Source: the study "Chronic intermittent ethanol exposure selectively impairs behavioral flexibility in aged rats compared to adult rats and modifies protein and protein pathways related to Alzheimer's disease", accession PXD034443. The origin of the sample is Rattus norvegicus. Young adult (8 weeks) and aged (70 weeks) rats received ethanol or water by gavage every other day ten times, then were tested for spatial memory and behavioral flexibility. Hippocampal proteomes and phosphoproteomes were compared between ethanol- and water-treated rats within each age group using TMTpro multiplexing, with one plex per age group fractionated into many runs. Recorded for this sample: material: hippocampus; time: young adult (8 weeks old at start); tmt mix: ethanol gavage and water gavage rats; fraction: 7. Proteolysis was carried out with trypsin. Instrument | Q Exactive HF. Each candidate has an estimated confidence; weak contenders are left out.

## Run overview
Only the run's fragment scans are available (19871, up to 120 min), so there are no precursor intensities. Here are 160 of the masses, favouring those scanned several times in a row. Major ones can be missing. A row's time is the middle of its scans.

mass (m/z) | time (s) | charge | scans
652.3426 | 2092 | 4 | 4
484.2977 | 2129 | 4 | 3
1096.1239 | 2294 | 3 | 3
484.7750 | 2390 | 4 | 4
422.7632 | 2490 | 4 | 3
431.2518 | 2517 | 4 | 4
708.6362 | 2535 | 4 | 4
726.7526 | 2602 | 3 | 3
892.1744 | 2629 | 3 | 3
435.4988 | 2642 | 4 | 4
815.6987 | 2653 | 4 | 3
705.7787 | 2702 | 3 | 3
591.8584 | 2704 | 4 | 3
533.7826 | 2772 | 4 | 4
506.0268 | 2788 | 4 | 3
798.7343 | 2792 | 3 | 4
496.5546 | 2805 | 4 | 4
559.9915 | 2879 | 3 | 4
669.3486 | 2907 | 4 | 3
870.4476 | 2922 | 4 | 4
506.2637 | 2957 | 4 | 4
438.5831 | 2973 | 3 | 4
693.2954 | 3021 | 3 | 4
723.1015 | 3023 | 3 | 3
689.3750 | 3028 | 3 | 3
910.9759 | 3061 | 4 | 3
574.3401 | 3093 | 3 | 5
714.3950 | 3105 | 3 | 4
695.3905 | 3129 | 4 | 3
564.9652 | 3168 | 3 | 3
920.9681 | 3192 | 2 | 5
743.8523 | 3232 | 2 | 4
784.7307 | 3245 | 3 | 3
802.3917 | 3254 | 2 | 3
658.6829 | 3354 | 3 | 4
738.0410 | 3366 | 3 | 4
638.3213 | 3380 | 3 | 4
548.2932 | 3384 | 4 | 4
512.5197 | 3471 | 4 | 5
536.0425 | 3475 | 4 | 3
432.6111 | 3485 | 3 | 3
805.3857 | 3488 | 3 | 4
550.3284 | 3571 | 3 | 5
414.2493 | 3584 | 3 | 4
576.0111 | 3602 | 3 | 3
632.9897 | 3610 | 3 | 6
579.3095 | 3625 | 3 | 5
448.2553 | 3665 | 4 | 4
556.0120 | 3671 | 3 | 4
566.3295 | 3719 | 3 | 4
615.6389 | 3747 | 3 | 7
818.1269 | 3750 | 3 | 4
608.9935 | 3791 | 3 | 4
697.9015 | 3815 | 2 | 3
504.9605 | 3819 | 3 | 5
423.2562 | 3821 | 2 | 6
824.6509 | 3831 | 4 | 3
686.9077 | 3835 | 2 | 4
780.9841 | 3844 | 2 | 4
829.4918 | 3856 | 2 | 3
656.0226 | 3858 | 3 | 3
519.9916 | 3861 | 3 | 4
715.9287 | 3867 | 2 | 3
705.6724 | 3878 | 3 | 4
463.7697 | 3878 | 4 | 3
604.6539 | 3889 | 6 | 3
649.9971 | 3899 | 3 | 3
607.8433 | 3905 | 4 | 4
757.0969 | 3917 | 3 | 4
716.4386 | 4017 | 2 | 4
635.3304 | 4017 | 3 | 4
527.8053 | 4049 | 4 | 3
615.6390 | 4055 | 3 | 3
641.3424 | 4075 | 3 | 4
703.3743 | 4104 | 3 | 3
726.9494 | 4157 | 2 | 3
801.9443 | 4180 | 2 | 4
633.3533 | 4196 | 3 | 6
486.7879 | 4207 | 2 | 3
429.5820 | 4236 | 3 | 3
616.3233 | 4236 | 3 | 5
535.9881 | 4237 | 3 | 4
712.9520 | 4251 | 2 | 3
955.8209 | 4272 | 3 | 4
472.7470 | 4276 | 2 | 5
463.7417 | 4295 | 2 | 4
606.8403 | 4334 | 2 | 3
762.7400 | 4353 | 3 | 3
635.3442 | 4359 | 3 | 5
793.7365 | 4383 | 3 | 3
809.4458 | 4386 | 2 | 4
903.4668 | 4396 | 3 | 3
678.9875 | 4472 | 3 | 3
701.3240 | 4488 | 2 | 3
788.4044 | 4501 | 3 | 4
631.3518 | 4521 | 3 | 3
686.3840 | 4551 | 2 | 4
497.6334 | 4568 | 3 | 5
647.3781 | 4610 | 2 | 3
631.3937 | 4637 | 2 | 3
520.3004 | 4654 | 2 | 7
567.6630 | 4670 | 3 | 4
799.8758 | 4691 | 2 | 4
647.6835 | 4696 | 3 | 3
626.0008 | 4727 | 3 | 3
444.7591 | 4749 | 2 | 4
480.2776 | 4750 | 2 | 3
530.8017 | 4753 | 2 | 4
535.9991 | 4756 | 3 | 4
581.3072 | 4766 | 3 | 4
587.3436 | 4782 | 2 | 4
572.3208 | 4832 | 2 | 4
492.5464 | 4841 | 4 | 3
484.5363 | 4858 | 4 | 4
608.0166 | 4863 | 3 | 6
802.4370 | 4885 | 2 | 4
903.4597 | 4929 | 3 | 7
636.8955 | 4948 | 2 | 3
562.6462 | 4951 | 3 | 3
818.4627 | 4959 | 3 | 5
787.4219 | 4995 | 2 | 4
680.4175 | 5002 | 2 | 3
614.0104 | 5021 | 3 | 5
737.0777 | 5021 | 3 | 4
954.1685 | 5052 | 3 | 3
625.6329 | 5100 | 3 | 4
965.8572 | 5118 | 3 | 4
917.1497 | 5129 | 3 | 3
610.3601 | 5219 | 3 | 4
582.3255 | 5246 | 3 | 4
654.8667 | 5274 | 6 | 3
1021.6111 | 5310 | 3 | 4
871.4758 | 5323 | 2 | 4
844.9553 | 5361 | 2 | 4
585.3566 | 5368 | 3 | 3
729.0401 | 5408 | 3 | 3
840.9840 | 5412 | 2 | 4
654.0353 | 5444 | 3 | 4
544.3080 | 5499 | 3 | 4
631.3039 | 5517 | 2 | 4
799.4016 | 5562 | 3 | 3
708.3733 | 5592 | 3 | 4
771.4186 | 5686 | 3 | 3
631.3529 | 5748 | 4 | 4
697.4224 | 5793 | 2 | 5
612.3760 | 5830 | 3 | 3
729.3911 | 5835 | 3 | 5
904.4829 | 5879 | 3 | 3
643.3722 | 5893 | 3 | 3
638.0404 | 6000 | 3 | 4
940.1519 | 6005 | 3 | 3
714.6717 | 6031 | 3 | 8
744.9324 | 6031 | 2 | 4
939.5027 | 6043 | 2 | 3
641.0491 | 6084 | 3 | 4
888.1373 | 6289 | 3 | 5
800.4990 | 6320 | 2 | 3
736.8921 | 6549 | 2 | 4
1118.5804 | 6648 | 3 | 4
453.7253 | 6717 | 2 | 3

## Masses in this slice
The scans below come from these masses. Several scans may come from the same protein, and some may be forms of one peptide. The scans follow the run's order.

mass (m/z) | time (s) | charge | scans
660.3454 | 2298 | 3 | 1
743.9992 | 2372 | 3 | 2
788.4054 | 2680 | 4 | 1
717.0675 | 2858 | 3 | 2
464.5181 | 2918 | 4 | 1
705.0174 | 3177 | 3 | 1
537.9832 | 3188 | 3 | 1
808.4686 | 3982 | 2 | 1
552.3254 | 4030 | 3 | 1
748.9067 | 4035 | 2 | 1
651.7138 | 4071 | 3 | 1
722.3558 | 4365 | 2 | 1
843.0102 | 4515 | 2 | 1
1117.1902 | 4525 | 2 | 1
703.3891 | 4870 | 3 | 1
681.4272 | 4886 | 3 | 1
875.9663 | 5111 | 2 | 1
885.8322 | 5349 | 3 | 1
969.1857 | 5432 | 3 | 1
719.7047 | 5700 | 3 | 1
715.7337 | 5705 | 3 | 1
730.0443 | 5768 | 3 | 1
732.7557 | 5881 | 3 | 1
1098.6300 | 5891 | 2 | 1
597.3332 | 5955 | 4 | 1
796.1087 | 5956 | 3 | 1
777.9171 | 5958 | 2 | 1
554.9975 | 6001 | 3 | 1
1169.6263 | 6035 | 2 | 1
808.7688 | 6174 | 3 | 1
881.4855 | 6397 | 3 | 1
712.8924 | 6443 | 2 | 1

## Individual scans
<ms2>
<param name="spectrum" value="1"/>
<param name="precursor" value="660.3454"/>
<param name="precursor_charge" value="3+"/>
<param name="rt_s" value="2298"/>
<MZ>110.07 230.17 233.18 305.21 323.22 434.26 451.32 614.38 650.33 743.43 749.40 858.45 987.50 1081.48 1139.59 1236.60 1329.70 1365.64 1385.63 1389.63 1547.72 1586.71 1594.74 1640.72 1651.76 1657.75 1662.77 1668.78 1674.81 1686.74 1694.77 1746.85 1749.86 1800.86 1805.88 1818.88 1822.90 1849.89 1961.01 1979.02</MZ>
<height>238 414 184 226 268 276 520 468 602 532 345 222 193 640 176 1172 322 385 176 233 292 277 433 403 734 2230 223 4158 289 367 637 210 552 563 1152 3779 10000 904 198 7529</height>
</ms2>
Peaks accounted for: [(451.32, "y1 +K(+304.21)"), (614.38, "y2 +Y"), (743.43, "y3 +E"), (858.45, "y4 +D"), (987.50, "y5 +E"), (1329.70, "y8 +VSR"), (434.26, "b1 +(+304.21)-E"), (650.33, "b3 +SE"), (749.40, "b4 +V"), (1236.60, "b8"), (1365.64, "b9 +E"), (1979.02, "prec"), (305.21, "whole tag")]
Interpretation: (+304.21)-ESEVSREDEYK(+304.21) - 90%

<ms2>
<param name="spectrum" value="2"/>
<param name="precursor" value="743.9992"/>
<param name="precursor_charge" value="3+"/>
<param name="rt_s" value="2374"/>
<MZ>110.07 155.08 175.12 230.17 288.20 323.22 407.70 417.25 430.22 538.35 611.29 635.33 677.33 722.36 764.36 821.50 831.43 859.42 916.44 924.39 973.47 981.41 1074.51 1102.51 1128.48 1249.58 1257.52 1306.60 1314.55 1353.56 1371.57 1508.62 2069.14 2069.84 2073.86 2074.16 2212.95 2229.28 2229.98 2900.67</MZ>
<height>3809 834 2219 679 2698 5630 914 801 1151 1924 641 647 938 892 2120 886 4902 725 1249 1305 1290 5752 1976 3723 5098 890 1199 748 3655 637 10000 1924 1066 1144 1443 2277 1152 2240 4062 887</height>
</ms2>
Peaks accounted for: [(175.12, "y1 +R"), (288.20, "y2 +L"), (417.25, "y3 +E"), (677.33, "y5 +ME"), (764.36, "y6 +S"), (924.39, "y7 +C(+57.02)"), (981.41, "y8 +G"), (1128.48, "y9 +F"), (1257.52, "y10 +E"), (1314.55, "y11 +G"), (1371.57, "y12 +G"), (1508.62, "y13 +H"), (635.33, "b3 +(+304.21)-NES"), (722.36, "b4 +S"), (859.42, "b5 +H"), (430.22, "b5++"), (916.44, "b6 +G"), (973.47, "b7 +G"), (1102.51, "b8 +E"), (1249.58, "b9 +F"), (1306.60, "b10 +G"), (1353.56, "y12-H2O"), (831.43, "a5"), (1074.51, "a8"), (2229.98, "prec"), (110.07, "imm H")]
Interpretation: (+304.21)-NESSHGGEFGC(+57.02)SMEELR - 99%

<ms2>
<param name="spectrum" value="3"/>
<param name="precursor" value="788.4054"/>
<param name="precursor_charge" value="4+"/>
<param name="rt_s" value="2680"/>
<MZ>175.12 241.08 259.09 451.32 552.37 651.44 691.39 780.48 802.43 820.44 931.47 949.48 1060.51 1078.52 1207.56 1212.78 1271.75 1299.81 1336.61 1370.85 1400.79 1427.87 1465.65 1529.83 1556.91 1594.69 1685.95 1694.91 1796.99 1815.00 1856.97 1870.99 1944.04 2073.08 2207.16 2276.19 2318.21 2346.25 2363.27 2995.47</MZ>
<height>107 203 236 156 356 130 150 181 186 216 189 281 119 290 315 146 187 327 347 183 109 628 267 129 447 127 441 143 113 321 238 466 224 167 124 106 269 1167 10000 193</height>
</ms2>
Peaks accounted for: [(451.32, "y1 +K(+304.21)"), (552.37, "y2 +T"), (651.44, "y3 +V"), (780.48, "y4 +E"), (1212.78, "y5 +K(+304.21)"), (1299.81, "y6 +S"), (1370.85, "y7 +A"), (1427.87, "y8 +G"), (1556.91, "y9 +E"), (1685.95, "y10 +E"), (1815.00, "y11 +E"), (1944.04, "y12 +E"), (2073.08, "y13 +E"), (691.39, "b3 +(+304.21)-KEE"), (820.44, "b4 +E"), (949.48, "b5 +E"), (1078.52, "b6 +E"), (1207.56, "b7 +E"), (1336.61, "b8 +E"), (1465.65, "b9 +E"), (1594.69, "b10 +E"), (1796.99, "y11-H2O"), (802.43, "b4-H2O"), (931.47, "b5-H2O"), (1060.51, "b6-H2O")]
Interpretation: (+304.21)-KEEEEEEEEEEGASK(+304.21)EVTK(+304.21) - 90%; or K(+304.21)EEEEEEEEEEGASK(+304.21)EVTK(+304.21) - 5%
The site of the modification is ambiguous.

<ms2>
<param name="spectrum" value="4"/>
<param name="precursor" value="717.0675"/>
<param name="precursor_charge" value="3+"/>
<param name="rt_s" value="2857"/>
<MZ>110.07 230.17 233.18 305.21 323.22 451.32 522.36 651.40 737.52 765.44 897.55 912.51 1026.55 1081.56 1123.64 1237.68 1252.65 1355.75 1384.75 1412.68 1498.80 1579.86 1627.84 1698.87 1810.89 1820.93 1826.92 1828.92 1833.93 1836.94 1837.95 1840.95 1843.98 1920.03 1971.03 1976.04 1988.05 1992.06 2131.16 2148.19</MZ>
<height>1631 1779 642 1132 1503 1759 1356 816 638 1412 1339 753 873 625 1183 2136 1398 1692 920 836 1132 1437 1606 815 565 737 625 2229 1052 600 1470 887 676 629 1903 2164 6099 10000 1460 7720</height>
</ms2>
Peaks accounted for: [(451.32, "y1 +K(+304.21)"), (522.36, "y2 +A"), (651.40, "y3 +E"), (765.44, "y4 +N"), (912.51, "y5 +F"), (1026.55, "y6 +N"), (1252.65, "y8 +PE"), (1412.68, "y9 +C(+57.02)"), (737.52, "b1 +(+304.21)-K(+304.21)"), (897.55, "b2 +C(+57.02)"), (1123.64, "b4 +PE"), (1237.68, "b5 +N"), (1384.75, "b6 +F"), (1498.80, "b7 +N"), (1627.84, "b8 +E"), (1698.87, "b9 +A"), (305.21, "whole tag")]
Interpretation: (+304.21)-K(+304.21)C(+57.02)PENFNEAK(+304.21) - 99%

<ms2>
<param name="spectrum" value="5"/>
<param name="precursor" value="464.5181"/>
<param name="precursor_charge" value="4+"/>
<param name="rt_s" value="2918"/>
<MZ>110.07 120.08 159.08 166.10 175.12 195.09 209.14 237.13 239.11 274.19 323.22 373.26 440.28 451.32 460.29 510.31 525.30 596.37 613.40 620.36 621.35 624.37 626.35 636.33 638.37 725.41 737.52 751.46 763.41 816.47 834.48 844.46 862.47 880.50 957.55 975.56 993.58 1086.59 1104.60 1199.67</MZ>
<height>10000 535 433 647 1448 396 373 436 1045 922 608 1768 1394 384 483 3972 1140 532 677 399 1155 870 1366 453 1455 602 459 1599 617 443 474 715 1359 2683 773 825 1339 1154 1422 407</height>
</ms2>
Peaks accounted for: [(175.12, "y1 +R"), (274.19, "y2 +V"), (373.26, "y3 +V"), (510.31, "y4 +H"), (638.37, "y5 +Q"), (751.46, "y6 +L"), (880.50, "y7 +E"), (993.58, "y8 +I"), (763.41, "b4"), (862.47, "b5 +V"), (975.56, "b6 +I"), (1104.60, "b7 +E"), (621.35, "y5-NH3"), (844.46, "b5-H2O"), (957.55, "b6-H2O"), (1086.59, "b7-H2O"), (1199.67, "b8-H2O"), (834.48, "a5"), (159.08, "int. TG"), (209.14, "int. HV-CO"), (237.13, "int. HV"), (110.07, "imm H")]
Interpretation: (+304.21)-HTGYVIELQHVVR - 99%

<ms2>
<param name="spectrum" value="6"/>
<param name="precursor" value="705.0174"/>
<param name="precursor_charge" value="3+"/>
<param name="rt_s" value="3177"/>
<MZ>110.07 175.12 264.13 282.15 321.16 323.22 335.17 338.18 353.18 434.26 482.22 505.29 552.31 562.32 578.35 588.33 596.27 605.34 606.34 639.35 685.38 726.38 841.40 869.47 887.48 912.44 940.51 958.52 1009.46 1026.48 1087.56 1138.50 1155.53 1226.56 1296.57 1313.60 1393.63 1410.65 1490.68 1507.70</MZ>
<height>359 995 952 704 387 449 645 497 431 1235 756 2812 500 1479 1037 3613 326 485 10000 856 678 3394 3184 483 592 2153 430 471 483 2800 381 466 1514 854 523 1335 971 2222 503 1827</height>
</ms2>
Peaks accounted for: [(175.12, "y1 +R"), (338.18, "y2 +Y"), (552.31, "y4 +TL"), (639.35, "y5 +S"), (726.38, "y6 +S"), (841.40, "y7 +N(+0.98)"), (912.44, "y8 +A"), (1026.48, "y9 +N"), (1155.53, "y10 +E"), (1226.56, "y11 +A"), (1313.60, "y12 +S"), (1410.65, "y13 +P"), (1507.70, "y14 +P"), (434.26, "b1 +(+304.21)-E"), (505.29, "b2 +A"), (606.34, "b3 +T"), (887.48, "b6 +PPS"), (958.52, "b7 +A"), (1087.56, "b8 +E"), (321.16, "y2-NH3"), (1009.46, "y9-NH3"), (1138.50, "y10-NH3"), (1296.57, "y12-NH3"), (1393.63, "y13-NH3"), (1490.68, "y14-NH3"), (588.33, "b3-H2O"), (685.38, "b4-H2O"), (869.47, "b6-H2O"), (940.51, "b7-H2O"), (578.35, "a3"), (264.13, "int. PPS-H2O"), (282.15, "int. PPS"), (353.18, "int. PPSA"), (482.22, "int. PPSAE"), (596.27, "int. PPSAEN")]
Interpretation: (+304.21)-EATPPSAENAN(+0.98)SSTLYR - 99%

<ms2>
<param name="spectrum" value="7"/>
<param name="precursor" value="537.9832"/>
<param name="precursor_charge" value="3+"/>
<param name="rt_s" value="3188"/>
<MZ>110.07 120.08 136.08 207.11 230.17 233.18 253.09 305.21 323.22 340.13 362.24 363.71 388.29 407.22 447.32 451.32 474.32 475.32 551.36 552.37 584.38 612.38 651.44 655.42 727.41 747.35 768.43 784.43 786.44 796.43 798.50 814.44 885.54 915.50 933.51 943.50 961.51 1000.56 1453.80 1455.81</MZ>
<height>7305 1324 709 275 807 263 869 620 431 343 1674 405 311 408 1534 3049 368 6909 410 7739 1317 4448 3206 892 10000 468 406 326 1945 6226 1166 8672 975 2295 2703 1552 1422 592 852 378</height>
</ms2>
Peaks accounted for: [(451.32, "y1 +K(+304.21)"), (552.37, "y2 +T"), (651.44, "y3 +V"), (798.50, "y4 +F"), (885.54, "y5 +S"), (1000.56, "y6 +D"), (362.24, "b1 +(+304.21)-G"), (475.32, "b2 +I"), (612.38, "b3 +H"), (727.41, "b4 +D"), (814.44, "b5 +S"), (961.51, "b6 +F"), (796.43, "b5-H2O"), (943.50, "b6-H2O"), (447.32, "a2"), (584.38, "a3"), (786.44, "a5"), (933.51, "a6"), (253.09, "int. HD"), (340.13, "int. HDS"), (110.07, "imm H"), (120.08, "imm F"), (305.21, "whole tag")]
Interpretation: (+304.21)-GIHDSFVTK(+304.21) - 99%

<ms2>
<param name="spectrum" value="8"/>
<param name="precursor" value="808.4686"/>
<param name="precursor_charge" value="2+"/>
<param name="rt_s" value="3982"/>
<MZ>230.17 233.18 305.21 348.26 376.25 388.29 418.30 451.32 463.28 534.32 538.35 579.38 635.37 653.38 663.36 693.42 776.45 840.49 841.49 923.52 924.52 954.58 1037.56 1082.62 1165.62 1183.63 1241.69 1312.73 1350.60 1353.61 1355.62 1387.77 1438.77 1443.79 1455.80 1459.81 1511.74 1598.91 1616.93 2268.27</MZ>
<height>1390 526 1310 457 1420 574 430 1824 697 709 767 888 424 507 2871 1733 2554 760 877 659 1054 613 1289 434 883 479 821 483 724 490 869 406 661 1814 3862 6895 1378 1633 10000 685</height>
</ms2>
Peaks accounted for: [(451.32, "y1 +K(+304.21)"), (579.38, "y2 +Q"), (693.42, "y3 +N"), (840.49, "y4 +F"), (1082.62, "y6 +EL"), (376.25, "b1 +(+304.21)-A"), (463.28, "b2 +S"), (534.32, "b3 +A"), (663.36, "b4 +E"), (776.45, "b5 +L"), (923.52, "b6 +F"), (1037.56, "b7 +N"), (1165.62, "b8 +Q"), (348.26, "a1"), (635.37, "a4"), (305.21, "whole tag")]
Interpretation: (+304.21)-ASAELFNQK(+304.21) - 99%

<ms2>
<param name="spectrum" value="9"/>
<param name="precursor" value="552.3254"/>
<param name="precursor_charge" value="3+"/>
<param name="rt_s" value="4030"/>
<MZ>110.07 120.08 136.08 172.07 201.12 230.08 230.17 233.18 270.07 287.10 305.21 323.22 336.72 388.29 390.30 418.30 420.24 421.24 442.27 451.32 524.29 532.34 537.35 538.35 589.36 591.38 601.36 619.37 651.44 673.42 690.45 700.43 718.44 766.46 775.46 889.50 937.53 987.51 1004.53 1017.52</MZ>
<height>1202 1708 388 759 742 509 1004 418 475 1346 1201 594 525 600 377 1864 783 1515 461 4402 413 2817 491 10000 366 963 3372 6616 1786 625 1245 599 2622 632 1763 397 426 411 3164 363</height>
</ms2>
Peaks accounted for: [(451.32, "y1 +K(+304.21)"), (538.35, "y2 +S"), (651.44, "y3 +L"), (766.46, "y4 +D"), (937.53, "y6 +GN"), (418.30, "b1 +(+304.21)-L"), (532.34, "b2 +N"), (619.37, "b3 +S"), (718.44, "b4 +V"), (775.46, "b5 +G"), (889.50, "b6 +N"), (1004.53, "b7 +D"), (601.36, "b3-H2O"), (700.43, "b4-H2O"), (987.51, "b7-NH3"), (390.30, "a1"), (591.38, "a3"), (690.45, "a4"), (172.07, "int. GN"), (201.12, "int. LS"), (230.08, "int. ND"), (287.10, "int. GND"), (305.21, "whole tag")]
Interpretation: (+304.21)-LNSVGNDLSK(+304.21) - 99%

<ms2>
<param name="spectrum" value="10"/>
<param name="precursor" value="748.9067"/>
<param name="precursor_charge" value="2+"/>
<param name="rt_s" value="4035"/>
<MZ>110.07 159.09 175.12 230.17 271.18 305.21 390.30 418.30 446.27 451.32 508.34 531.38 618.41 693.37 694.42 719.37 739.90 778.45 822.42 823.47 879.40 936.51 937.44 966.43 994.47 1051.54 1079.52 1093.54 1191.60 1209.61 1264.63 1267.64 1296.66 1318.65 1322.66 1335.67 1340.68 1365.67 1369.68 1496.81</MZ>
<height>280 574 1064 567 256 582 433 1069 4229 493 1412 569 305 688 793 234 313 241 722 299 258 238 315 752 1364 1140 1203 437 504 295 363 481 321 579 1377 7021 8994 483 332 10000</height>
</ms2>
Peaks accounted for: [(175.12, "y1 +R"), (446.27, "y4 +GTL"), (719.37, "y7 +SAD"), (879.40, "y8 +C(+57.02)"), (966.43, "y9 +S"), (1079.52, "y10 +L"), (418.30, "b1 +(+304.21)-L"), (531.38, "b2 +L"), (618.41, "b3 +S"), (778.45, "b4 +C(+57.02)"), (936.51, "b6 +SA"), (1051.54, "b7 +D"), (1209.61, "b9 +GT"), (271.18, "y2-NH3"), (1191.60, "b9-H2O"), (390.30, "a1"), (739.90, "prec-H2O++"), (1496.81, "prec"), (305.21, "whole tag")]
Interpretation: (+304.21)-LLSC(+57.02)SADGTLR - 50%; or (+304.21)-LLSC(+57.02)SADGTIR - 50%
Leucine and isoleucine cannot be told apart here.

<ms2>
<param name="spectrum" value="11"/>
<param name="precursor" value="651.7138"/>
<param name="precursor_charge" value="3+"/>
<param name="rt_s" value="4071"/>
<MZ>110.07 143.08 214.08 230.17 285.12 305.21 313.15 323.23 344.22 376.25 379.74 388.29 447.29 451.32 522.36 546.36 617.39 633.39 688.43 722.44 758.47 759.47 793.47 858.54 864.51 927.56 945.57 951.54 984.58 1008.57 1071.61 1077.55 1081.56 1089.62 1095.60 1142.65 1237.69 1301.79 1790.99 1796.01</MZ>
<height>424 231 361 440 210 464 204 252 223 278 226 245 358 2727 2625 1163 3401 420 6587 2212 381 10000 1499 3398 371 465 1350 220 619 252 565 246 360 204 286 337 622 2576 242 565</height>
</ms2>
Peaks accounted for: [(451.32, "y1 +K(+304.21)"), (522.36, "y2 +A"), (722.44, "y4 +AE"), (793.47, "y5 +A"), (864.51, "y6 +A"), (951.54, "y7 +S"), (1008.57, "y8 +G"), (1095.60, "y9 +S"), (376.25, "b1 +(+304.21)-A"), (447.29, "b2 +A"), (546.36, "b3 +V"), (617.39, "b4 +A"), (688.43, "b5 +A"), (759.47, "b6 +A"), (858.54, "b7 +V"), (945.57, "b8 +S"), (1089.62, "b10 +GS"), (633.39, "y3-H2O"), (927.56, "b8-H2O"), (984.58, "b9-H2O"), (1071.61, "b10-H2O"), (1142.65, "b11-H2O"), (143.08, "int. AA"), (305.21, "whole tag")]
Interpretation: (+304.21)-AAVAAAVSGSAAAEAK(+304.21) - 99%

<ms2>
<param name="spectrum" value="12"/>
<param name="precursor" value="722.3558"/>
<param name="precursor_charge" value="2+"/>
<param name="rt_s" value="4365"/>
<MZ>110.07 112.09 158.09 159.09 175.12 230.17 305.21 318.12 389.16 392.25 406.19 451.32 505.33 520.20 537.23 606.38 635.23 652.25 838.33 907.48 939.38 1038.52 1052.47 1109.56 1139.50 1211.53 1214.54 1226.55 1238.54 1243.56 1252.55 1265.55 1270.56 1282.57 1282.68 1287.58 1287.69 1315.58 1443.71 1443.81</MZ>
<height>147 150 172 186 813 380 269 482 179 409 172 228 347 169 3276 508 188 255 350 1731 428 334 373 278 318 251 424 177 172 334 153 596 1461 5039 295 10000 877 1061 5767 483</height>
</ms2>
Peaks accounted for: [(175.12, "y1 +R"), (406.19, "y3 +AC(+57.02)"), (537.23, "y4 +M"), (652.25, "y5 +D"), (838.33, "y6 +W"), (939.38, "y7 +T"), (1052.47, "y8 +L"), (392.25, "b1 +(+304.21)-S"), (505.33, "b2 +L"), (606.38, "b3 +T"), (907.48, "b5 +WD"), (1038.52, "b6 +M"), (1109.56, "b7 +A"), (158.09, "y1-NH3"), (318.12, "y2-NH3"), (389.16, "y3-NH3"), (520.20, "y4-NH3"), (635.23, "y5-NH3"), (1443.71, "prec"), (112.09, "imm R-NH3"), (159.09, "imm W"), (305.21, "whole tag")]
Interpretation: (+304.21)-SLTWDMAC(+57.02)R - 99%

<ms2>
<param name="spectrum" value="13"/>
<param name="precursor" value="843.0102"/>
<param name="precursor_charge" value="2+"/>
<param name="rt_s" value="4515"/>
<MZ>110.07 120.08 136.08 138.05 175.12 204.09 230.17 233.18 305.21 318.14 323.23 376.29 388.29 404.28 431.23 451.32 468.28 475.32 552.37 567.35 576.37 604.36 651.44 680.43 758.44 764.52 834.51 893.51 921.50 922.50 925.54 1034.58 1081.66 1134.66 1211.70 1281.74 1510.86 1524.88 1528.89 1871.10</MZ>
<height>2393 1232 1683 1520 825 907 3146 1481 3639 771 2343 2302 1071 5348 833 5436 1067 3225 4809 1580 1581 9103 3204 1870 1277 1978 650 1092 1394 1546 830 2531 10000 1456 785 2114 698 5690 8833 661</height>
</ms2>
Peaks accounted for: [(451.32, "y1 +K(+304.21)"), (552.37, "y2 +T"), (651.44, "y3 +V"), (764.52, "y4 +L"), (1081.66, "y7 +PGY"), (1281.74, "y9 +AE"), (404.28, "b1 +(+304.21)-V"), (475.32, "b2 +A"), (604.36, "b3 +E"), (758.44, "b5 +PG"), (921.50, "b6 +Y"), (1034.58, "b7 +L"), (376.29, "a1"), (576.37, "a3"), (893.51, "a6"), (318.14, "int. PGY"), (431.23, "int. PGYL"), (136.08, "imm Y"), (305.21, "whole tag"), (922.50, "b6 isotope")]
Interpretation: (+304.21)-VAEPGYLVTK(+304.21) - 99%

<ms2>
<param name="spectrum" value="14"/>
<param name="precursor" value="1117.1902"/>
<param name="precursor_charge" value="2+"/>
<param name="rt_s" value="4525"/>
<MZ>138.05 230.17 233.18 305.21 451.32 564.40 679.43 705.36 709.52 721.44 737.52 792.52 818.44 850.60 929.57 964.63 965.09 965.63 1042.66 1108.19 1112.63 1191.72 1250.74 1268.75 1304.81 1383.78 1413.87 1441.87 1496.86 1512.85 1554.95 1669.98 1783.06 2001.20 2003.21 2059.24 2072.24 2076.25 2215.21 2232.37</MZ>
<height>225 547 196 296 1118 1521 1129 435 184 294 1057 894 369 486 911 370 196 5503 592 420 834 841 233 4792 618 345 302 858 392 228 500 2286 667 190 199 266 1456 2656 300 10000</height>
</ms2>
Peaks accounted for: [(451.32, "y1 +K(+304.21)"), (564.40, "y2 +I"), (679.43, "y3 +D"), (792.52, "y4 +L"), (929.57, "y5 +H"), (1042.66, "y6 +L"), (1268.75, "y8 +PE"), (1383.78, "y9 +D"), (1496.86, "y10 +L"), (737.52, "b1 +(+304.21)-K(+304.21)"), (850.60, "b2 +L"), (965.63, "b3 +D"), (1191.72, "b5 +PE"), (1304.81, "b6 +L"), (1441.87, "b7 +H"), (721.44, "b7++"), (1554.95, "b8 +L"), (1669.98, "b9 +D"), (1783.06, "b10 +I"), (1250.74, "y8-H2O"), (709.52, "a1"), (1413.87, "a7"), (1108.19, "prec-H2O++"), (705.36, "int. PELHLD"), (305.21, "whole tag")]
Interpretation: (+304.21)-K(+304.21)LDPELHLDIK(+304.21) - 99%

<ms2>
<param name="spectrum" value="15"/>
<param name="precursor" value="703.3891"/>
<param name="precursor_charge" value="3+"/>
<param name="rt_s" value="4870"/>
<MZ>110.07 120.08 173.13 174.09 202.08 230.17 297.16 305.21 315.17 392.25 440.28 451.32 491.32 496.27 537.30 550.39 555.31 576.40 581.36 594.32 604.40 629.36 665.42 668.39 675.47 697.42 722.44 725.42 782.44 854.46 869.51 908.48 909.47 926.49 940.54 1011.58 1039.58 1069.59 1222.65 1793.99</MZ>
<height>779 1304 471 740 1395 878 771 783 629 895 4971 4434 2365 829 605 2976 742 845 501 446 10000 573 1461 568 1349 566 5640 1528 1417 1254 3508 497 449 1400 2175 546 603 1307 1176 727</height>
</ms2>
Peaks accounted for: [(451.32, "y1 +K(+304.21)"), (550.39, "y2 +V"), (665.42, "y3 +D"), (722.44, "y4 +G"), (869.51, "y5 +F"), (940.54, "y6 +A"), (1069.59, "y7 +E"), (782.44, "b4"), (926.49, "b6 +SG"), (1039.58, "b7 +L"), (908.48, "b6-H2O"), (909.47, "b6-NH3"), (1011.58, "a7"), (120.08, "imm F"), (305.21, "whole tag")]
Interpretation: (+304.21)-NSIYSGLEAFGDVK(+304.21) - 99%

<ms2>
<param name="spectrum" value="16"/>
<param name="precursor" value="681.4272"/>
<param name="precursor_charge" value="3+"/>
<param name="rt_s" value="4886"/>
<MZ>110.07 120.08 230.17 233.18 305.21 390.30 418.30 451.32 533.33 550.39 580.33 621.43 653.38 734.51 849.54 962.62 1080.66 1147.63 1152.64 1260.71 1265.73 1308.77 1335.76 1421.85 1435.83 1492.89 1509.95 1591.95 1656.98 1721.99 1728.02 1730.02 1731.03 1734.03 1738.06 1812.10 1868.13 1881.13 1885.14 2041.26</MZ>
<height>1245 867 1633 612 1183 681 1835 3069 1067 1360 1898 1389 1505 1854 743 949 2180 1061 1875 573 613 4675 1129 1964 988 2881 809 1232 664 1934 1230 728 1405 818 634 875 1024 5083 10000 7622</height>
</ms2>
Peaks accounted for: [(451.32, "y1 +K(+304.21)"), (550.39, "y2 +V"), (621.43, "y3 +A"), (734.51, "y4 +L"), (849.54, "y5 +D"), (962.62, "y6 +L"), (1509.95, "y8 +K(+304.21)D"), (418.30, "b1 +(+304.21)-L"), (533.33, "b2 +D"), (1080.66, "b4 +K(+304.21)D"), (1308.77, "b6 +LD"), (1421.85, "b7 +L"), (1492.89, "b8 +A"), (1591.95, "b9 +V"), (390.30, "a1"), (305.21, "whole tag")]
Interpretation: (+304.21)-LDK(+304.21)DLDLAVK(+304.21) - 99%

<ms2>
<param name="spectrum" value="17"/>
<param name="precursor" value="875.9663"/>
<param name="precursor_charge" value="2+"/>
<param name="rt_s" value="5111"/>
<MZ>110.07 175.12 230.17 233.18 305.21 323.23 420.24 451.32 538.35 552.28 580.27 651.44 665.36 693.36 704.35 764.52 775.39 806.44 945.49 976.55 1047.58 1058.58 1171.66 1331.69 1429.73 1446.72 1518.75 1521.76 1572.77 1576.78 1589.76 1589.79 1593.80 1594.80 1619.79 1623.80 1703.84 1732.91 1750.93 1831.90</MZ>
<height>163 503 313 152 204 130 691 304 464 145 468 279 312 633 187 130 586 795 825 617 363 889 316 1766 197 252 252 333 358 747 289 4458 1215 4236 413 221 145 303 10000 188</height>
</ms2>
Peaks accounted for: [(175.12, "y1 +R"), (704.35, "y5"), (775.39, "y6 +A"), (945.49, "y8 +AV"), (1058.58, "y9 +L"), (1171.66, "y10 +I"), (1331.69, "y11 +C(+57.02)"), (420.24, "b1 +(+304.21)-D"), (580.27, "b2 +C(+57.02)"), (693.36, "b3 +I"), (806.44, "b4 +L"), (976.55, "b6 +AV"), (1047.58, "b7 +A"), (552.28, "a2"), (665.36, "a3"), (1750.93, "prec"), (305.21, "whole tag")]
Interpretation: (+304.21)-DC(+57.02)ILAVAC(+57.02)QQLR - 99%

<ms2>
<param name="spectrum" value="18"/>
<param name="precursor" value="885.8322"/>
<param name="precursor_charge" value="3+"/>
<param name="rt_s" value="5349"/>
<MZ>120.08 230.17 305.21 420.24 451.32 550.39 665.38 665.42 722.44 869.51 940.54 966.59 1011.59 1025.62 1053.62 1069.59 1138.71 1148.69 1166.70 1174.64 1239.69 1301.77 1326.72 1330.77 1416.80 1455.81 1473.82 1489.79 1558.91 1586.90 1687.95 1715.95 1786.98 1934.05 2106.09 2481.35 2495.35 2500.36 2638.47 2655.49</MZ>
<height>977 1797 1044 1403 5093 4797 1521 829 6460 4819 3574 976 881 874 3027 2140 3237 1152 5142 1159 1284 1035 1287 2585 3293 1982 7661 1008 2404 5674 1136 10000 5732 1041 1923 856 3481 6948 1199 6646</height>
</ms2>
Compared with scan 15, the neutral mass is about 547.33 Da heavier. The peaks in common include that scan's y1, y2, y3, y4, y5, y6 and y7. Moved by the same mass: that scan's b6 to 1473.82 (b8 here), b7 to 1586.90 (b9 here).
Peaks accounted for: [(451.32, "y1 +K(+304.21)"), (550.39, "y2 +V"), (665.42, "y3 +D"), (722.44, "y4 +G"), (869.51, "y5 +F"), (940.54, "y6 +A"), (1069.59, "y7 +E"), (1239.69, "y9 +GL"), (1326.72, "y10 +S"), (1489.79, "y11 +Y"), (420.24, "b1 +(+304.21)-D"), (966.59, "b3 +K(+304.21)N"), (1053.62, "b4 +S"), (1166.70, "b5 +I"), (1416.80, "b7 +YS"), (1473.82, "b8 +G"), (1586.90, "b9 +L"), (1715.95, "b10 +E"), (1786.98, "b11 +A"), (1934.05, "b12 +F"), (2106.09, "b14 +GD"), (1148.69, "b5-H2O"), (1455.81, "b8-H2O"), (1025.62, "a4"), (1138.71, "a5"), (1558.91, "a9"), (1687.95, "a10"), (2655.49, "prec"), (120.08, "imm F"), (305.21, "whole tag")]
Interpretation: (+304.21)-DK(+304.21)NSIYSGLEAFGDVK(+304.21) - 99%

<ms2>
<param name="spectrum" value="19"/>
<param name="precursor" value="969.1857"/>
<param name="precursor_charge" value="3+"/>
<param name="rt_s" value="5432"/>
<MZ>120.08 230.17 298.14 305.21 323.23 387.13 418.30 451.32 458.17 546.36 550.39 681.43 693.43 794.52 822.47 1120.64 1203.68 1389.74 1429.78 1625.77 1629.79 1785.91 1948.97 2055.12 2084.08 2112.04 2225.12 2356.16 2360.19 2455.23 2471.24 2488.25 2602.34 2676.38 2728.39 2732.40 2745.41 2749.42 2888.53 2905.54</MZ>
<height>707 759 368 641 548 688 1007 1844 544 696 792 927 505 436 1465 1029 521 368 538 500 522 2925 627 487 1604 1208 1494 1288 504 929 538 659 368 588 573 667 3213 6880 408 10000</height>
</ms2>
Peaks accounted for: [(451.32, "y1 +K(+304.21)"), (550.39, "y2 +V"), (681.43, "y3 +M"), (794.52, "y4 +L"), (1120.64, "y6 +YY"), (1389.74, "y9 +PGD"), (2084.08, "y16"), (2360.19, "y18 +FE"), (2488.25, "y19 +Q"), (418.30, "b1 +(+304.21)-L"), (546.36, "b2 +Q"), (693.43, "b3 +F"), (822.47, "b4 +E"), (1203.68, "b8"), (1429.78, "b10 +PE"), (1785.91, "b14"), (1948.97, "b15 +Y"), (2112.04, "b16 +Y"), (2225.12, "b17 +L"), (2356.16, "b18 +M"), (2455.23, "b19 +V"), (2471.24, "y19-NH3"), (2905.54, "prec"), (298.14, "int. EPA"), (120.08, "imm F"), (305.21, "whole tag")]
Interpretation: (+304.21)-LQFEPAGRPESPGDYYLMVK(+304.21) - 99%

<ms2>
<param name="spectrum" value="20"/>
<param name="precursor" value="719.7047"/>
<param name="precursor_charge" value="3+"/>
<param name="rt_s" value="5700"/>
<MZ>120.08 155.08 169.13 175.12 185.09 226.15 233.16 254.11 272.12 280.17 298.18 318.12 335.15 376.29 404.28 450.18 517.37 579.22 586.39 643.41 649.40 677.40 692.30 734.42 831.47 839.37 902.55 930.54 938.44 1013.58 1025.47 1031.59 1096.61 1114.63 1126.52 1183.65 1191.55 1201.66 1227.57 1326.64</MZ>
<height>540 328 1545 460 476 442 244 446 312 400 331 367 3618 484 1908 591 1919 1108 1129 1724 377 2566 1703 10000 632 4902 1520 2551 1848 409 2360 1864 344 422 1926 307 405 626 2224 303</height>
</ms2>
Peaks accounted for: [(175.12, "y1 +R"), (335.15, "y2 +C(+57.02)"), (450.18, "y3 +D"), (579.22, "y4 +E"), (692.30, "y5 +L"), (839.37, "y6 +F"), (938.44, "y7 +V"), (1025.47, "y8 +S"), (1126.52, "y9 +T"), (1227.57, "y10 +T"), (1326.64, "y11 +V"), (404.28, "b1 +(+304.21)-V"), (517.37, "b2 +L"), (677.40, "b3 +C(+57.02)"), (734.42, "b4 +G"), (831.47, "b5 +P"), (930.54, "b6 +V"), (1031.59, "b7 +T"), (318.12, "y2-NH3"), (1013.58, "b7-H2O"), (1114.63, "b8-H2O"), (1201.66, "b9-H2O"), (376.29, "a1"), (649.40, "a3"), (902.55, "a6"), (155.08, "int. GP"), (280.17, "int. PVT-H2O"), (298.18, "int. PVT"), (120.08, "imm F")]
Interpretation: (+304.21)-VLC(+57.02)GPVTTSVFLEDC(+57.02)R - 99%

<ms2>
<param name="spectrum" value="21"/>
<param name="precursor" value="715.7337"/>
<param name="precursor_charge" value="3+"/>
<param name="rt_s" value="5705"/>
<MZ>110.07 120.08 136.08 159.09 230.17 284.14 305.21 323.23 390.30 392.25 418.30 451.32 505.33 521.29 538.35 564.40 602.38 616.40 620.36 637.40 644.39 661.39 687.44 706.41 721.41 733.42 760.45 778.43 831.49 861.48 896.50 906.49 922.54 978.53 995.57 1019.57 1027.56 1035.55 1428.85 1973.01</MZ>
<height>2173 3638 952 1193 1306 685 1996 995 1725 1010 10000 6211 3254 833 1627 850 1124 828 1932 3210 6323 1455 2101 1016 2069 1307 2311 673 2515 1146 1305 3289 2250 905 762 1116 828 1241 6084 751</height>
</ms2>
Peaks accounted for: [(451.32, "y1 +K(+304.21)"), (637.40, "y2 +W"), (1027.56, "y5 +DFQ"), (392.25, "b1 +(+304.21)-S"), (521.29, "b2 +E"), (620.36, "b3 +V"), (721.41, "b4 +T"), (778.43, "b5 +G"), (906.49, "b6 +Q"), (1019.57, "b7 +L"), (120.08, "imm F"), (159.09, "imm W"), (305.21, "whole tag")]
Interpretation: (+304.21)-SEVTGQLVDFQWK(+304.21) - 99%

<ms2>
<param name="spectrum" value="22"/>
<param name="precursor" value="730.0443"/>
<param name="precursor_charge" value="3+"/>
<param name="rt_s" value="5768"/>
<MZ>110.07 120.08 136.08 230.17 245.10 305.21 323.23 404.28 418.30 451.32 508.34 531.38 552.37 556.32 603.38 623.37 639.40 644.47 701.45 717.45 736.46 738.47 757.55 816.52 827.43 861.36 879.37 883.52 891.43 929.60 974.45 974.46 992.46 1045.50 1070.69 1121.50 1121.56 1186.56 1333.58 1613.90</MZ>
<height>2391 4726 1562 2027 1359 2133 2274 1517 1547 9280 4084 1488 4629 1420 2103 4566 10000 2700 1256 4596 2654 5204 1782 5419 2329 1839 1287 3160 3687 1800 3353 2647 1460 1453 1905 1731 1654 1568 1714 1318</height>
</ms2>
Peaks accounted for: [(451.32, "y1 +K(+304.21)"), (552.37, "y2 +T"), (639.40, "y3 +S"), (738.47, "y4 +V"), (879.37, "b8"), (992.46, "b9 +L"), (1121.50, "b10 +E"), (861.36, "b8-H2O"), (974.45, "b9-H2O"), (1333.58, "b12-H2O"), (120.08, "imm F"), (305.21, "whole tag")]
Interpretation: VGESFEETLEETVVSTK(+304.21) - 90%

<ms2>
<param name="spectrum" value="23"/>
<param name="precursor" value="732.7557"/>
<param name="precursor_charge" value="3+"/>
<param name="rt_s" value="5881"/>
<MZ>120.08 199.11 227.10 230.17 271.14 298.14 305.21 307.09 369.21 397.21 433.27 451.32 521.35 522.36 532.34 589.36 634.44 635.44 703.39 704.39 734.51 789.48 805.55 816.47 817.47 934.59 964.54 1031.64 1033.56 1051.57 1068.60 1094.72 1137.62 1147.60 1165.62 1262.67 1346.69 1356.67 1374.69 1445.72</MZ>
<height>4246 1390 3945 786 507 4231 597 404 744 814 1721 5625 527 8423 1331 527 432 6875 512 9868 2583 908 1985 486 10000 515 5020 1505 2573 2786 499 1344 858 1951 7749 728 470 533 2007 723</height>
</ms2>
Peaks accounted for: [(451.32, "y1 +K(+304.21)"), (522.36, "y2 +A"), (635.44, "y3 +L"), (734.51, "y4 +V"), (805.55, "y5 +A"), (934.59, "y6 +E"), (1031.64, "y7 +P"), (433.27, "b1 +(+304.21)-Q"), (532.34, "b2 +V"), (589.36, "b3 +G"), (704.39, "b4 +D"), (817.47, "b5 +I"), (964.54, "b6 +F"), (1051.57, "b7 +S"), (1165.62, "b8 +N"), (1262.67, "b9 +P"), (1033.56, "b7-H2O"), (1147.60, "b8-H2O"), (1374.69, "b10-NH3"), (1445.72, "b11-NH3"), (789.48, "a5"), (1137.62, "a8"), (199.11, "int. PE-CO"), (227.10, "int. PE"), (298.14, "int. PEA"), (397.21, "int. PEAV"), (120.08, "imm F"), (305.21, "whole tag")]
Interpretation: (+304.21)-QVGDIFSNPEAVLAK(+304.21) - 99%

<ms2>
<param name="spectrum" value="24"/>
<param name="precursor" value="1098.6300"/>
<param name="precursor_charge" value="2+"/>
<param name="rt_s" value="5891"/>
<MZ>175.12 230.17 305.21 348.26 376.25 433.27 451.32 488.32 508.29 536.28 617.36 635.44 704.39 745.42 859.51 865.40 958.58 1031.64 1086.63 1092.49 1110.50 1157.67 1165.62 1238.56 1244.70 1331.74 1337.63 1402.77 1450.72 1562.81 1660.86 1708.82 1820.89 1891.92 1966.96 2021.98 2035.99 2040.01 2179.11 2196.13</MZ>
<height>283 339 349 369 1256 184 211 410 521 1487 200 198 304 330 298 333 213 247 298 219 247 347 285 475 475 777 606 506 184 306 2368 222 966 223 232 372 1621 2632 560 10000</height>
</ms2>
The same neutral mass as scan 23, in a different charge state and at about the same time. The peaks in common include that scan's b1, b4, b8, y1, y3 and y7.
Peaks accounted for: [(451.32, "y1 +K(+304.21)"), (635.44, "y3 +LA"), (1031.64, "y7"), (433.27, "b1 +(+304.21)-Q"), (704.39, "b4 +VGD"), (1165.62, "b8"), (305.21, "whole tag")]
Interpretation: (+304.21)-QVGDIFSNPEAVLAK(+304.21) - 90%

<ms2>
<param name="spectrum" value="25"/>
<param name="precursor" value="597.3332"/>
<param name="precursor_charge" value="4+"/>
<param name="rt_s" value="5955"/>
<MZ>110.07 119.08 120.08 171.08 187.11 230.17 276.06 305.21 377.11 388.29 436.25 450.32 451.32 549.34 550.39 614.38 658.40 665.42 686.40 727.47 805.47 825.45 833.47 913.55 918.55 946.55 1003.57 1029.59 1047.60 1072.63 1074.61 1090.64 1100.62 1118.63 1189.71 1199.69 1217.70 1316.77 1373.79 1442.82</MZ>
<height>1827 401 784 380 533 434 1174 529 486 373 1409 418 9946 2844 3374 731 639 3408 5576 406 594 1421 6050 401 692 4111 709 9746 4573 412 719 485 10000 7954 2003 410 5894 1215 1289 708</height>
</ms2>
Peaks accounted for: [(451.32, "y1 +K(+304.21)"), (550.39, "y2 +V"), (665.42, "y3 +D"), (825.45, "y4 +C(+57.02)"), (436.25, "b1 +(+304.21)-M"), (549.34, "b2 +L"), (686.40, "b3 +H"), (833.47, "b4 +F"), (946.55, "b5 +L"), (1047.60, "b6 +T"), (1118.63, "b7 +A"), (1217.70, "b8 +V"), (1316.77, "b9 +V"), (1373.79, "b10 +G"), (1029.59, "b6-H2O"), (1100.62, "b7-H2O"), (1199.69, "b8-H2O"), (1442.82, "b11-H2O"), (658.40, "a3"), (805.47, "a4"), (918.55, "a5"), (1090.64, "a7"), (1189.71, "a8"), (276.06, "int. C(+57.02)D"), (377.11, "int. TC(+57.02)D"), (110.07, "imm H"), (120.08, "imm F"), (305.21, "whole tag")]
Interpretation: (+304.21)-MLHFLTAVVGSTC(+57.02)DVK(+304.21) - 99%

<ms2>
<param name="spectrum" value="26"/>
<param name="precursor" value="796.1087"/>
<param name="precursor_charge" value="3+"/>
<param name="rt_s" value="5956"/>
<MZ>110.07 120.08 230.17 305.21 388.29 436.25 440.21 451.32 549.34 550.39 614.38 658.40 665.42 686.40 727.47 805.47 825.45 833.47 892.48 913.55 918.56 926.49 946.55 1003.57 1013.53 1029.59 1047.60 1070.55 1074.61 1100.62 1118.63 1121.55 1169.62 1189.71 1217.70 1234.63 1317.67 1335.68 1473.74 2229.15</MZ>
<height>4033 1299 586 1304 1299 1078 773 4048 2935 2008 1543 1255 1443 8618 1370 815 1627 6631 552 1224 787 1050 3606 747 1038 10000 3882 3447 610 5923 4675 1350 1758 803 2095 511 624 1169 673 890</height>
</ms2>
Same neutral mass as scan 25, at another charge and at about the same time. The peaks in common include scan 25's b5, b6, b7, b8, y1, y2, y3 and y4.
Peaks accounted for: [(451.32, "y1 +K(+304.21)"), (550.39, "y2 +V"), (665.42, "y3 +D"), (825.45, "y4 +C(+57.02)"), (926.49, "y5 +T"), (1013.53, "y6 +S"), (1070.55, "y7 +G"), (1169.62, "y8 +V"), (436.25, "b1 +(+304.21)-M"), (549.34, "b2 +L"), (686.40, "b3 +H"), (833.47, "b4 +F"), (946.55, "b5 +L"), (1047.60, "b6 +T"), (1118.63, "b7 +A"), (1217.70, "b8 +V"), (1029.59, "b6-H2O"), (1100.62, "b7-H2O"), (658.40, "a3"), (805.47, "a4"), (918.56, "a5"), (1189.71, "a8"), (110.07, "imm H"), (120.08, "imm F"), (305.21, "whole tag")]
Interpretation: (+304.21)-MLHFLTAVVGSTC(+57.02)DVK(+304.21) - 99%

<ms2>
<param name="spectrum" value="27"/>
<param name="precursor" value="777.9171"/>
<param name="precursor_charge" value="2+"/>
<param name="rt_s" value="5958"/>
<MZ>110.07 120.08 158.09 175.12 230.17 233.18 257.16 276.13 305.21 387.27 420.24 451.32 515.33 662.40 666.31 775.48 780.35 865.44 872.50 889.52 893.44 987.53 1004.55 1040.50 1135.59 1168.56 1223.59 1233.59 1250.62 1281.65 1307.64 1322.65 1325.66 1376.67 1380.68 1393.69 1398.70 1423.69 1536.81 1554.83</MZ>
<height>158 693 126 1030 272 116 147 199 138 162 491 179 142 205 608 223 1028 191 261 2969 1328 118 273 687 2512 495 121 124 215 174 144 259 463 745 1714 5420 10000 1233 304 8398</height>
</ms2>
Peaks accounted for: [(175.12, "y1 +R"), (387.27, "y3 +LV"), (515.33, "y4 +Q"), (662.40, "y5 +F"), (775.48, "y6 +L"), (889.52, "y7 +N"), (1004.55, "y8 +D"), (1135.59, "y9 +M"), (420.24, "b1 +(+304.21)-D"), (666.31, "b3 +MD"), (780.35, "b4 +N"), (893.44, "b5 +L"), (1040.50, "b6 +F"), (1168.56, "b7 +Q"), (1281.65, "b8 +L"), (158.09, "y1-NH3"), (257.16, "y2-NH3"), (872.50, "y7-NH3"), (987.53, "y8-NH3"), (865.44, "a5"), (1554.83, "prec"), (120.08, "imm F"), (305.21, "whole tag")]
Interpretation: (+304.21)-DMDNLFQLVR - 99%

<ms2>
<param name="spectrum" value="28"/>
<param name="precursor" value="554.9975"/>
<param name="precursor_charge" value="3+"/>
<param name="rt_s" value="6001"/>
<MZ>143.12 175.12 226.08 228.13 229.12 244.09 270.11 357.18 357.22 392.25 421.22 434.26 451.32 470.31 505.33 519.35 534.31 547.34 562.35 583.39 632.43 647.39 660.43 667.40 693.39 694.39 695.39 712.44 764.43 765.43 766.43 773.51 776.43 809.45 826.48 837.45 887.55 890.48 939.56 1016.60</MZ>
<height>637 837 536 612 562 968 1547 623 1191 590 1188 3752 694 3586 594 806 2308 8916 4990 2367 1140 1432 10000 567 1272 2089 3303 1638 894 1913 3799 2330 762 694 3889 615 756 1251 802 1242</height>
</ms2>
Peaks accounted for: [(175.12, "y1 +R"), (421.22, "y3 +VM(+15.99)"), (534.31, "y4 +L"), (647.39, "y5 +I"), (776.43, "y6 +E"), (890.48, "y7 +N"), (434.26, "b1 +(+304.21)-E"), (547.34, "b2 +L"), (660.43, "b3 +I"), (773.51, "b4 +I"), (887.55, "b5 +N"), (1016.60, "b6 +E"), (357.22, "y3-CH4SO"), (470.31, "y4-CH4SO"), (583.39, "y5-CH4SO"), (712.44, "y6-CH4SO"), (826.48, "y7-CH4SO"), (939.56, "y8-CH4SO"), (519.35, "a2"), (632.43, "a3"), (226.08, "int. NE-H2O"), (228.13, "int. IN"), (244.09, "int. NE"), (357.18, "int. INE")]
Interpretation: (+304.21)-ELIINEILVM(+15.99)R - 99%

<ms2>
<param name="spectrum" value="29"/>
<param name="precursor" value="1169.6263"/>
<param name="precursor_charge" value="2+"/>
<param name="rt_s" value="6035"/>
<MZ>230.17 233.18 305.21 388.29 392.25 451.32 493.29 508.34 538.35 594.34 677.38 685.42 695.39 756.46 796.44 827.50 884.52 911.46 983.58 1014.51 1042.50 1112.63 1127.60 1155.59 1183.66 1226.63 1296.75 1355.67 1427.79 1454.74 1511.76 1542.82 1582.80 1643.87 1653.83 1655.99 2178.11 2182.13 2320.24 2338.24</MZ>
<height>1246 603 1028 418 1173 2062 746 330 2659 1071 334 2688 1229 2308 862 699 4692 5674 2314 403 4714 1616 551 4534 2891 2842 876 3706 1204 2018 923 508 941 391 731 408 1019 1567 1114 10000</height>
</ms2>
Peaks accounted for: [(451.32, "y1 +K(+304.21)"), (538.35, "y2 +S"), (685.42, "y3 +F"), (756.46, "y4 +A"), (827.50, "y5 +A"), (884.52, "y6 +G"), (983.58, "y7 +V"), (1112.63, "y8 +E"), (1183.66, "y9 +A"), (1296.75, "y10 +I"), (1427.79, "y11 +M"), (1542.82, "y12 +D"), (1643.87, "y13 +T"), (392.25, "b1 +(+304.21)-S"), (493.29, "b2 +T"), (594.34, "b3 +T"), (695.39, "b4 +T"), (796.44, "b5 +T"), (911.46, "b6 +D"), (1042.50, "b7 +M"), (1155.59, "b8 +I"), (1226.63, "b9 +A"), (1355.67, "b10 +E"), (1454.74, "b11 +V"), (1511.76, "b12 +G"), (1582.80, "b13 +A"), (1653.83, "b14 +A"), (677.38, "b4-H2O"), (1014.51, "a7"), (1127.60, "a8"), (2338.24, "prec"), (305.21, "whole tag")]
Interpretation: (+304.21)-STTTTDMIAEVGAAFSK(+304.21) - 99%

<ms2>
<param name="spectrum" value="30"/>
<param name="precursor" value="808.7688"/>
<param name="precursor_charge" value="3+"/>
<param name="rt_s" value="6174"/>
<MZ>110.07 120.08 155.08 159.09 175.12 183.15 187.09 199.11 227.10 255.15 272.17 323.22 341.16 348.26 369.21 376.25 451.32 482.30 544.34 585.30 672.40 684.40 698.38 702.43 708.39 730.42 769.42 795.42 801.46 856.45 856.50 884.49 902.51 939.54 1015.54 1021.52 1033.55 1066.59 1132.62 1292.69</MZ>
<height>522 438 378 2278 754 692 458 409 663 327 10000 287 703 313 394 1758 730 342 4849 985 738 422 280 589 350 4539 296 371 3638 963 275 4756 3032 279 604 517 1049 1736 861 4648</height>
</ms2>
Peaks accounted for: [(175.12, "y1 +R"), (272.17, "y2 +P"), (585.30, "y5 +PTD"), (698.38, "y6 +L"), (769.42, "y7 +A"), (856.45, "y8 +S"), (1066.59, "y10 +PI"), (1292.69, "y12 +PE"), (376.25, "b1 +(+304.21)-A"), (544.34, "b3 +PA"), (730.42, "b4 +W"), (801.46, "b5 +A"), (902.51, "b6 +T"), (1033.55, "b7 +M"), (1132.62, "b8 +V"), (255.15, "y2-NH3"), (884.49, "b6-H2O"), (1015.54, "b7-H2O"), (348.26, "a1"), (702.43, "a4"), (199.11, "int. PT"), (227.10, "int. PE"), (369.21, "int. PISA"), (482.30, "int. PISAL"), (159.09, "imm W")]
Interpretation: (+304.21)-APAWATMVPEPISALPTDPR - 99%

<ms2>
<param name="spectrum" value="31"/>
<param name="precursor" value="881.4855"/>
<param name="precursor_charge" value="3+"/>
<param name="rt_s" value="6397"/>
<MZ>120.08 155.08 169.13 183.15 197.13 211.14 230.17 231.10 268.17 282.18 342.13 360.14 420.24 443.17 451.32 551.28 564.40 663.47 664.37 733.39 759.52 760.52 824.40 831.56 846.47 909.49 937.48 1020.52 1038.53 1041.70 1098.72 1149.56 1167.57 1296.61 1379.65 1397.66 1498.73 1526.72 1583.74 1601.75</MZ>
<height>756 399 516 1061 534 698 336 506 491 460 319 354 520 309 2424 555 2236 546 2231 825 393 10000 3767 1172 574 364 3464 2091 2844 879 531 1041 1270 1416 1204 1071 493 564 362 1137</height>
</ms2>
Peaks accounted for: [(451.32, "y1 +K(+304.21)"), (564.40, "y2 +I"), (663.47, "y3 +V"), (760.52, "y4 +P"), (831.56, "y5 +A"), (1041.70, "y7 +PL"), (1098.72, "y8 +G"), (420.24, "b1 +(+304.21)-D"), (551.28, "b2 +M"), (664.37, "b3 +L"), (824.40, "b4 +C(+57.02)"), (937.48, "b5 +I"), (1038.53, "b6 +T"), (1167.57, "b7 +E"), (1296.61, "b8 +E"), (1397.66, "b9 +T"), (1601.75, "b11 +FG"), (1020.52, "b6-H2O"), (1149.56, "b7-H2O"), (1379.65, "b9-H2O"), (1526.72, "b10-H2O"), (1583.74, "b11-H2O"), (909.49, "a5"), (155.08, "int. GP"), (169.13, "int. PV-CO"), (183.15, "int. PL-CO"), (197.13, "int. PV"), (211.14, "int. PL"), (231.10, "int. TE"), (268.17, "int. GPL"), (282.18, "int. PLA"), (342.13, "int. TEE-H2O"), (360.14, "int. TEE"), (120.08, "imm F")]
Interpretation: (+304.21)-DMLC(+57.02)ITEETFGPLAPVIK(+304.21) - 99%

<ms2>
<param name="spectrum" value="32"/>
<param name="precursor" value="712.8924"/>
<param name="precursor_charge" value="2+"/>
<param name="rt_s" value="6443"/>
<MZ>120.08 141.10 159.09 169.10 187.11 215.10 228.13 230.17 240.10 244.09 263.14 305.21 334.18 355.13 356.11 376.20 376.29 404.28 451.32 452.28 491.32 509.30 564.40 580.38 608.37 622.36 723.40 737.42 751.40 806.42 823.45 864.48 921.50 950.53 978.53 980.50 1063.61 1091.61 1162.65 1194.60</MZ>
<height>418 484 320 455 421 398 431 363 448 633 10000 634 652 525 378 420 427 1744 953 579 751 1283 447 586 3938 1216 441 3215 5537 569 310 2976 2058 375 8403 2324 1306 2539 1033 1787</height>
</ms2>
Peaks accounted for: [(263.14, "y2 +PF"), (334.18, "y3 +A"), (404.28, "b1 +(+304.21)-V"), (491.32, "b2 +S"), (622.36, "b3 +M"), (751.40, "b4 +E"), (864.48, "b5 +L"), (921.50, "b6 +G"), (978.53, "b7 +G"), (1091.61, "b8 +L"), (1162.65, "b9 +A"), (376.29, "a1"), (723.40, "a4"), (950.53, "a7"), (1063.61, "a8"), (141.10, "int. AP-CO"), (169.10, "int. AP"), (228.13, "int. LGG"), (120.08, "imm F"), (305.21, "whole tag")]
Interpretation: (+304.21)-VSMELGGLAPF - 99%

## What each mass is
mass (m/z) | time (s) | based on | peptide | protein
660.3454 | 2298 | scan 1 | (+304.21)-ESEVSREDEYK(+304.21) | Ppp1r12a
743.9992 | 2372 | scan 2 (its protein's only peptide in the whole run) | (+304.21)-NESSHGGEFGC(+57.02)SMEELR | Atp2b2 (rests on one peptide)
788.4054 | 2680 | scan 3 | (+304.21)-KEEEEEEEEEEGASK(+304.21)EVTK(+304.21) (site uncertain) | Ina
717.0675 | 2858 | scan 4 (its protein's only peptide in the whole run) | (+304.21)-K(+304.21)C(+57.02)PENFNEAK(+304.21) | Grm3 (or a close relative) (rests on one peptide)
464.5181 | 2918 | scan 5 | (+304.21)-HTGYVIELQHVVR | Qars1
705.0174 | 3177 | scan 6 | (+304.21)-EATPPSAENAN(+0.98)SSTLYR | Pak3
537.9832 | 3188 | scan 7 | (+304.21)-GIHDSFVTK(+304.21) | Aldh5a1
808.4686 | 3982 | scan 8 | (+304.21)-ASAELFNQK(+304.21) | Hmgcs1
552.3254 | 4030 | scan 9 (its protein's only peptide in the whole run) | (+304.21)-LNSVGNDLSK(+304.21) | Itgb8 (rests on one peptide)
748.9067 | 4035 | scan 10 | (+304.21)-LLSC(+57.02)SADGTLR (I or L uncertain) | Strn3 (or a close relative)
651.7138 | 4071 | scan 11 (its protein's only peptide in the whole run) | (+304.21)-AAVAAAVSGSAAAEAK(+304.21) | Atrn (rests on one peptide)
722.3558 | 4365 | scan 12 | (+304.21)-SLTWDMAC(+57.02)R | Tufm
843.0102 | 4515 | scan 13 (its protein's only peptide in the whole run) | (+304.21)-VAEPGYLVTK(+304.21) | Pcdhb14 (rests on one peptide)
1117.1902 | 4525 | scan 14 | (+304.21)-K(+304.21)LDPELHLDIK(+304.21) | Ilf2
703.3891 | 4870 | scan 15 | (+304.21)-NSIYSGLEAFGDVK(+304.21) | Hmgcs1
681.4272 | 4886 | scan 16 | (+304.21)-LDK(+304.21)DLDLAVK(+304.21) | Ttc38
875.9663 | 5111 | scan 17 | (+304.21)-DC(+57.02)ILAVAC(+57.02)QQLR | Tbcc
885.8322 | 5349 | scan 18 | (+304.21)-DK(+304.21)NSIYSGLEAFGDVK(+304.21) | Hmgcs1
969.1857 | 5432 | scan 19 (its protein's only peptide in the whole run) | (+304.21)-LQFEPAGRPESPGDYYLMVK(+304.21) | Exd2 (rests on one peptide)
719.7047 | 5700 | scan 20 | (+304.21)-VLC(+57.02)GPVTTSVFLEDC(+57.02)R | Tbcc
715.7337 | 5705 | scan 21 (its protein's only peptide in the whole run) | (+304.21)-SEVTGQLVDFQWK(+304.21) | Commd6 (rests on one peptide)
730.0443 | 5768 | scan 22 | VGESFEETLEETVVSTK(+304.21) | Ina
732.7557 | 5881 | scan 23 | (+304.21)-QVGDIFSNPEAVLAK(+304.21) | Exoc5
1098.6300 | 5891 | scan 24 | (+304.21)-QVGDIFSNPEAVLAK(+304.21) | Exoc5
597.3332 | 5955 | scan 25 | (+304.21)-MLHFLTAVVGSTC(+57.02)DVK(+304.21) | Atxn2l
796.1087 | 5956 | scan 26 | (+304.21)-MLHFLTAVVGSTC(+57.02)DVK(+304.21) | Atxn2l
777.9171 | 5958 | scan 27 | (+304.21)-DMDNLFQLVR | Naxd
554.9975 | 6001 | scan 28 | (+304.21)-ELIINEILVM(+15.99)R | Pak3 (or a close relative)
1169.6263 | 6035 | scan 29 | (+304.21)-STTTTDMIAEVGAAFSK(+304.21) | Naxd
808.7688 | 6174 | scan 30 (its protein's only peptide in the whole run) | (+304.21)-APAWATMVPEPISALPTDPR | Arhgap23 (rests on one peptide)
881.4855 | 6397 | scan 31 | (+304.21)-DMLC(+57.02)ITEETFGPLAPVIK(+304.21) | a variant or close relative of Aldh5a1
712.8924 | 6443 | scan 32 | (+304.21)-VSMELGGLAPF | Aldh5a1

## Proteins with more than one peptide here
- Scans 3 and 22: 2 peptides of Alpha-internexin (Ina, P23565). These scans cover residues 448-466 and 471-487 of its 505 residues.
- Scans 6 and 28: 2 peptides of Serine/threonine-protein kinase PAK 3 (Pak3, Q62829). These scans cover residues 219-235 and 308-318 of its 544 residues. 1 of the peptides could also come from a close relative.
- Scans 7, 31 and 32: 3 peptides of Succinate-semialdehyde dehydrogenase, mitochondrial (Aldh5a1, P51650) or of its close relatives.
- Scans 8, 15 and 18: 3 peptides of Hydroxymethylglutaryl-CoA synthase, cytoplasmic (Hmgcs1, P17425). These scans cover residues 290-305 and 322-330 of its 520 residues.
- Scans 17 and 20: 2 peptides of Tubulin-specific chaperone C (Tbcc, M0R7S2). These scans cover residues 229-256 of its 340 residues.
- Scans 27 and 29: 2 peptides of ATP-dependent (S)-NAD(P)H-hydrate dehydratase (Naxd, D4AAT7). These scans cover residues 45-54 and 323-339 of its 343 residues.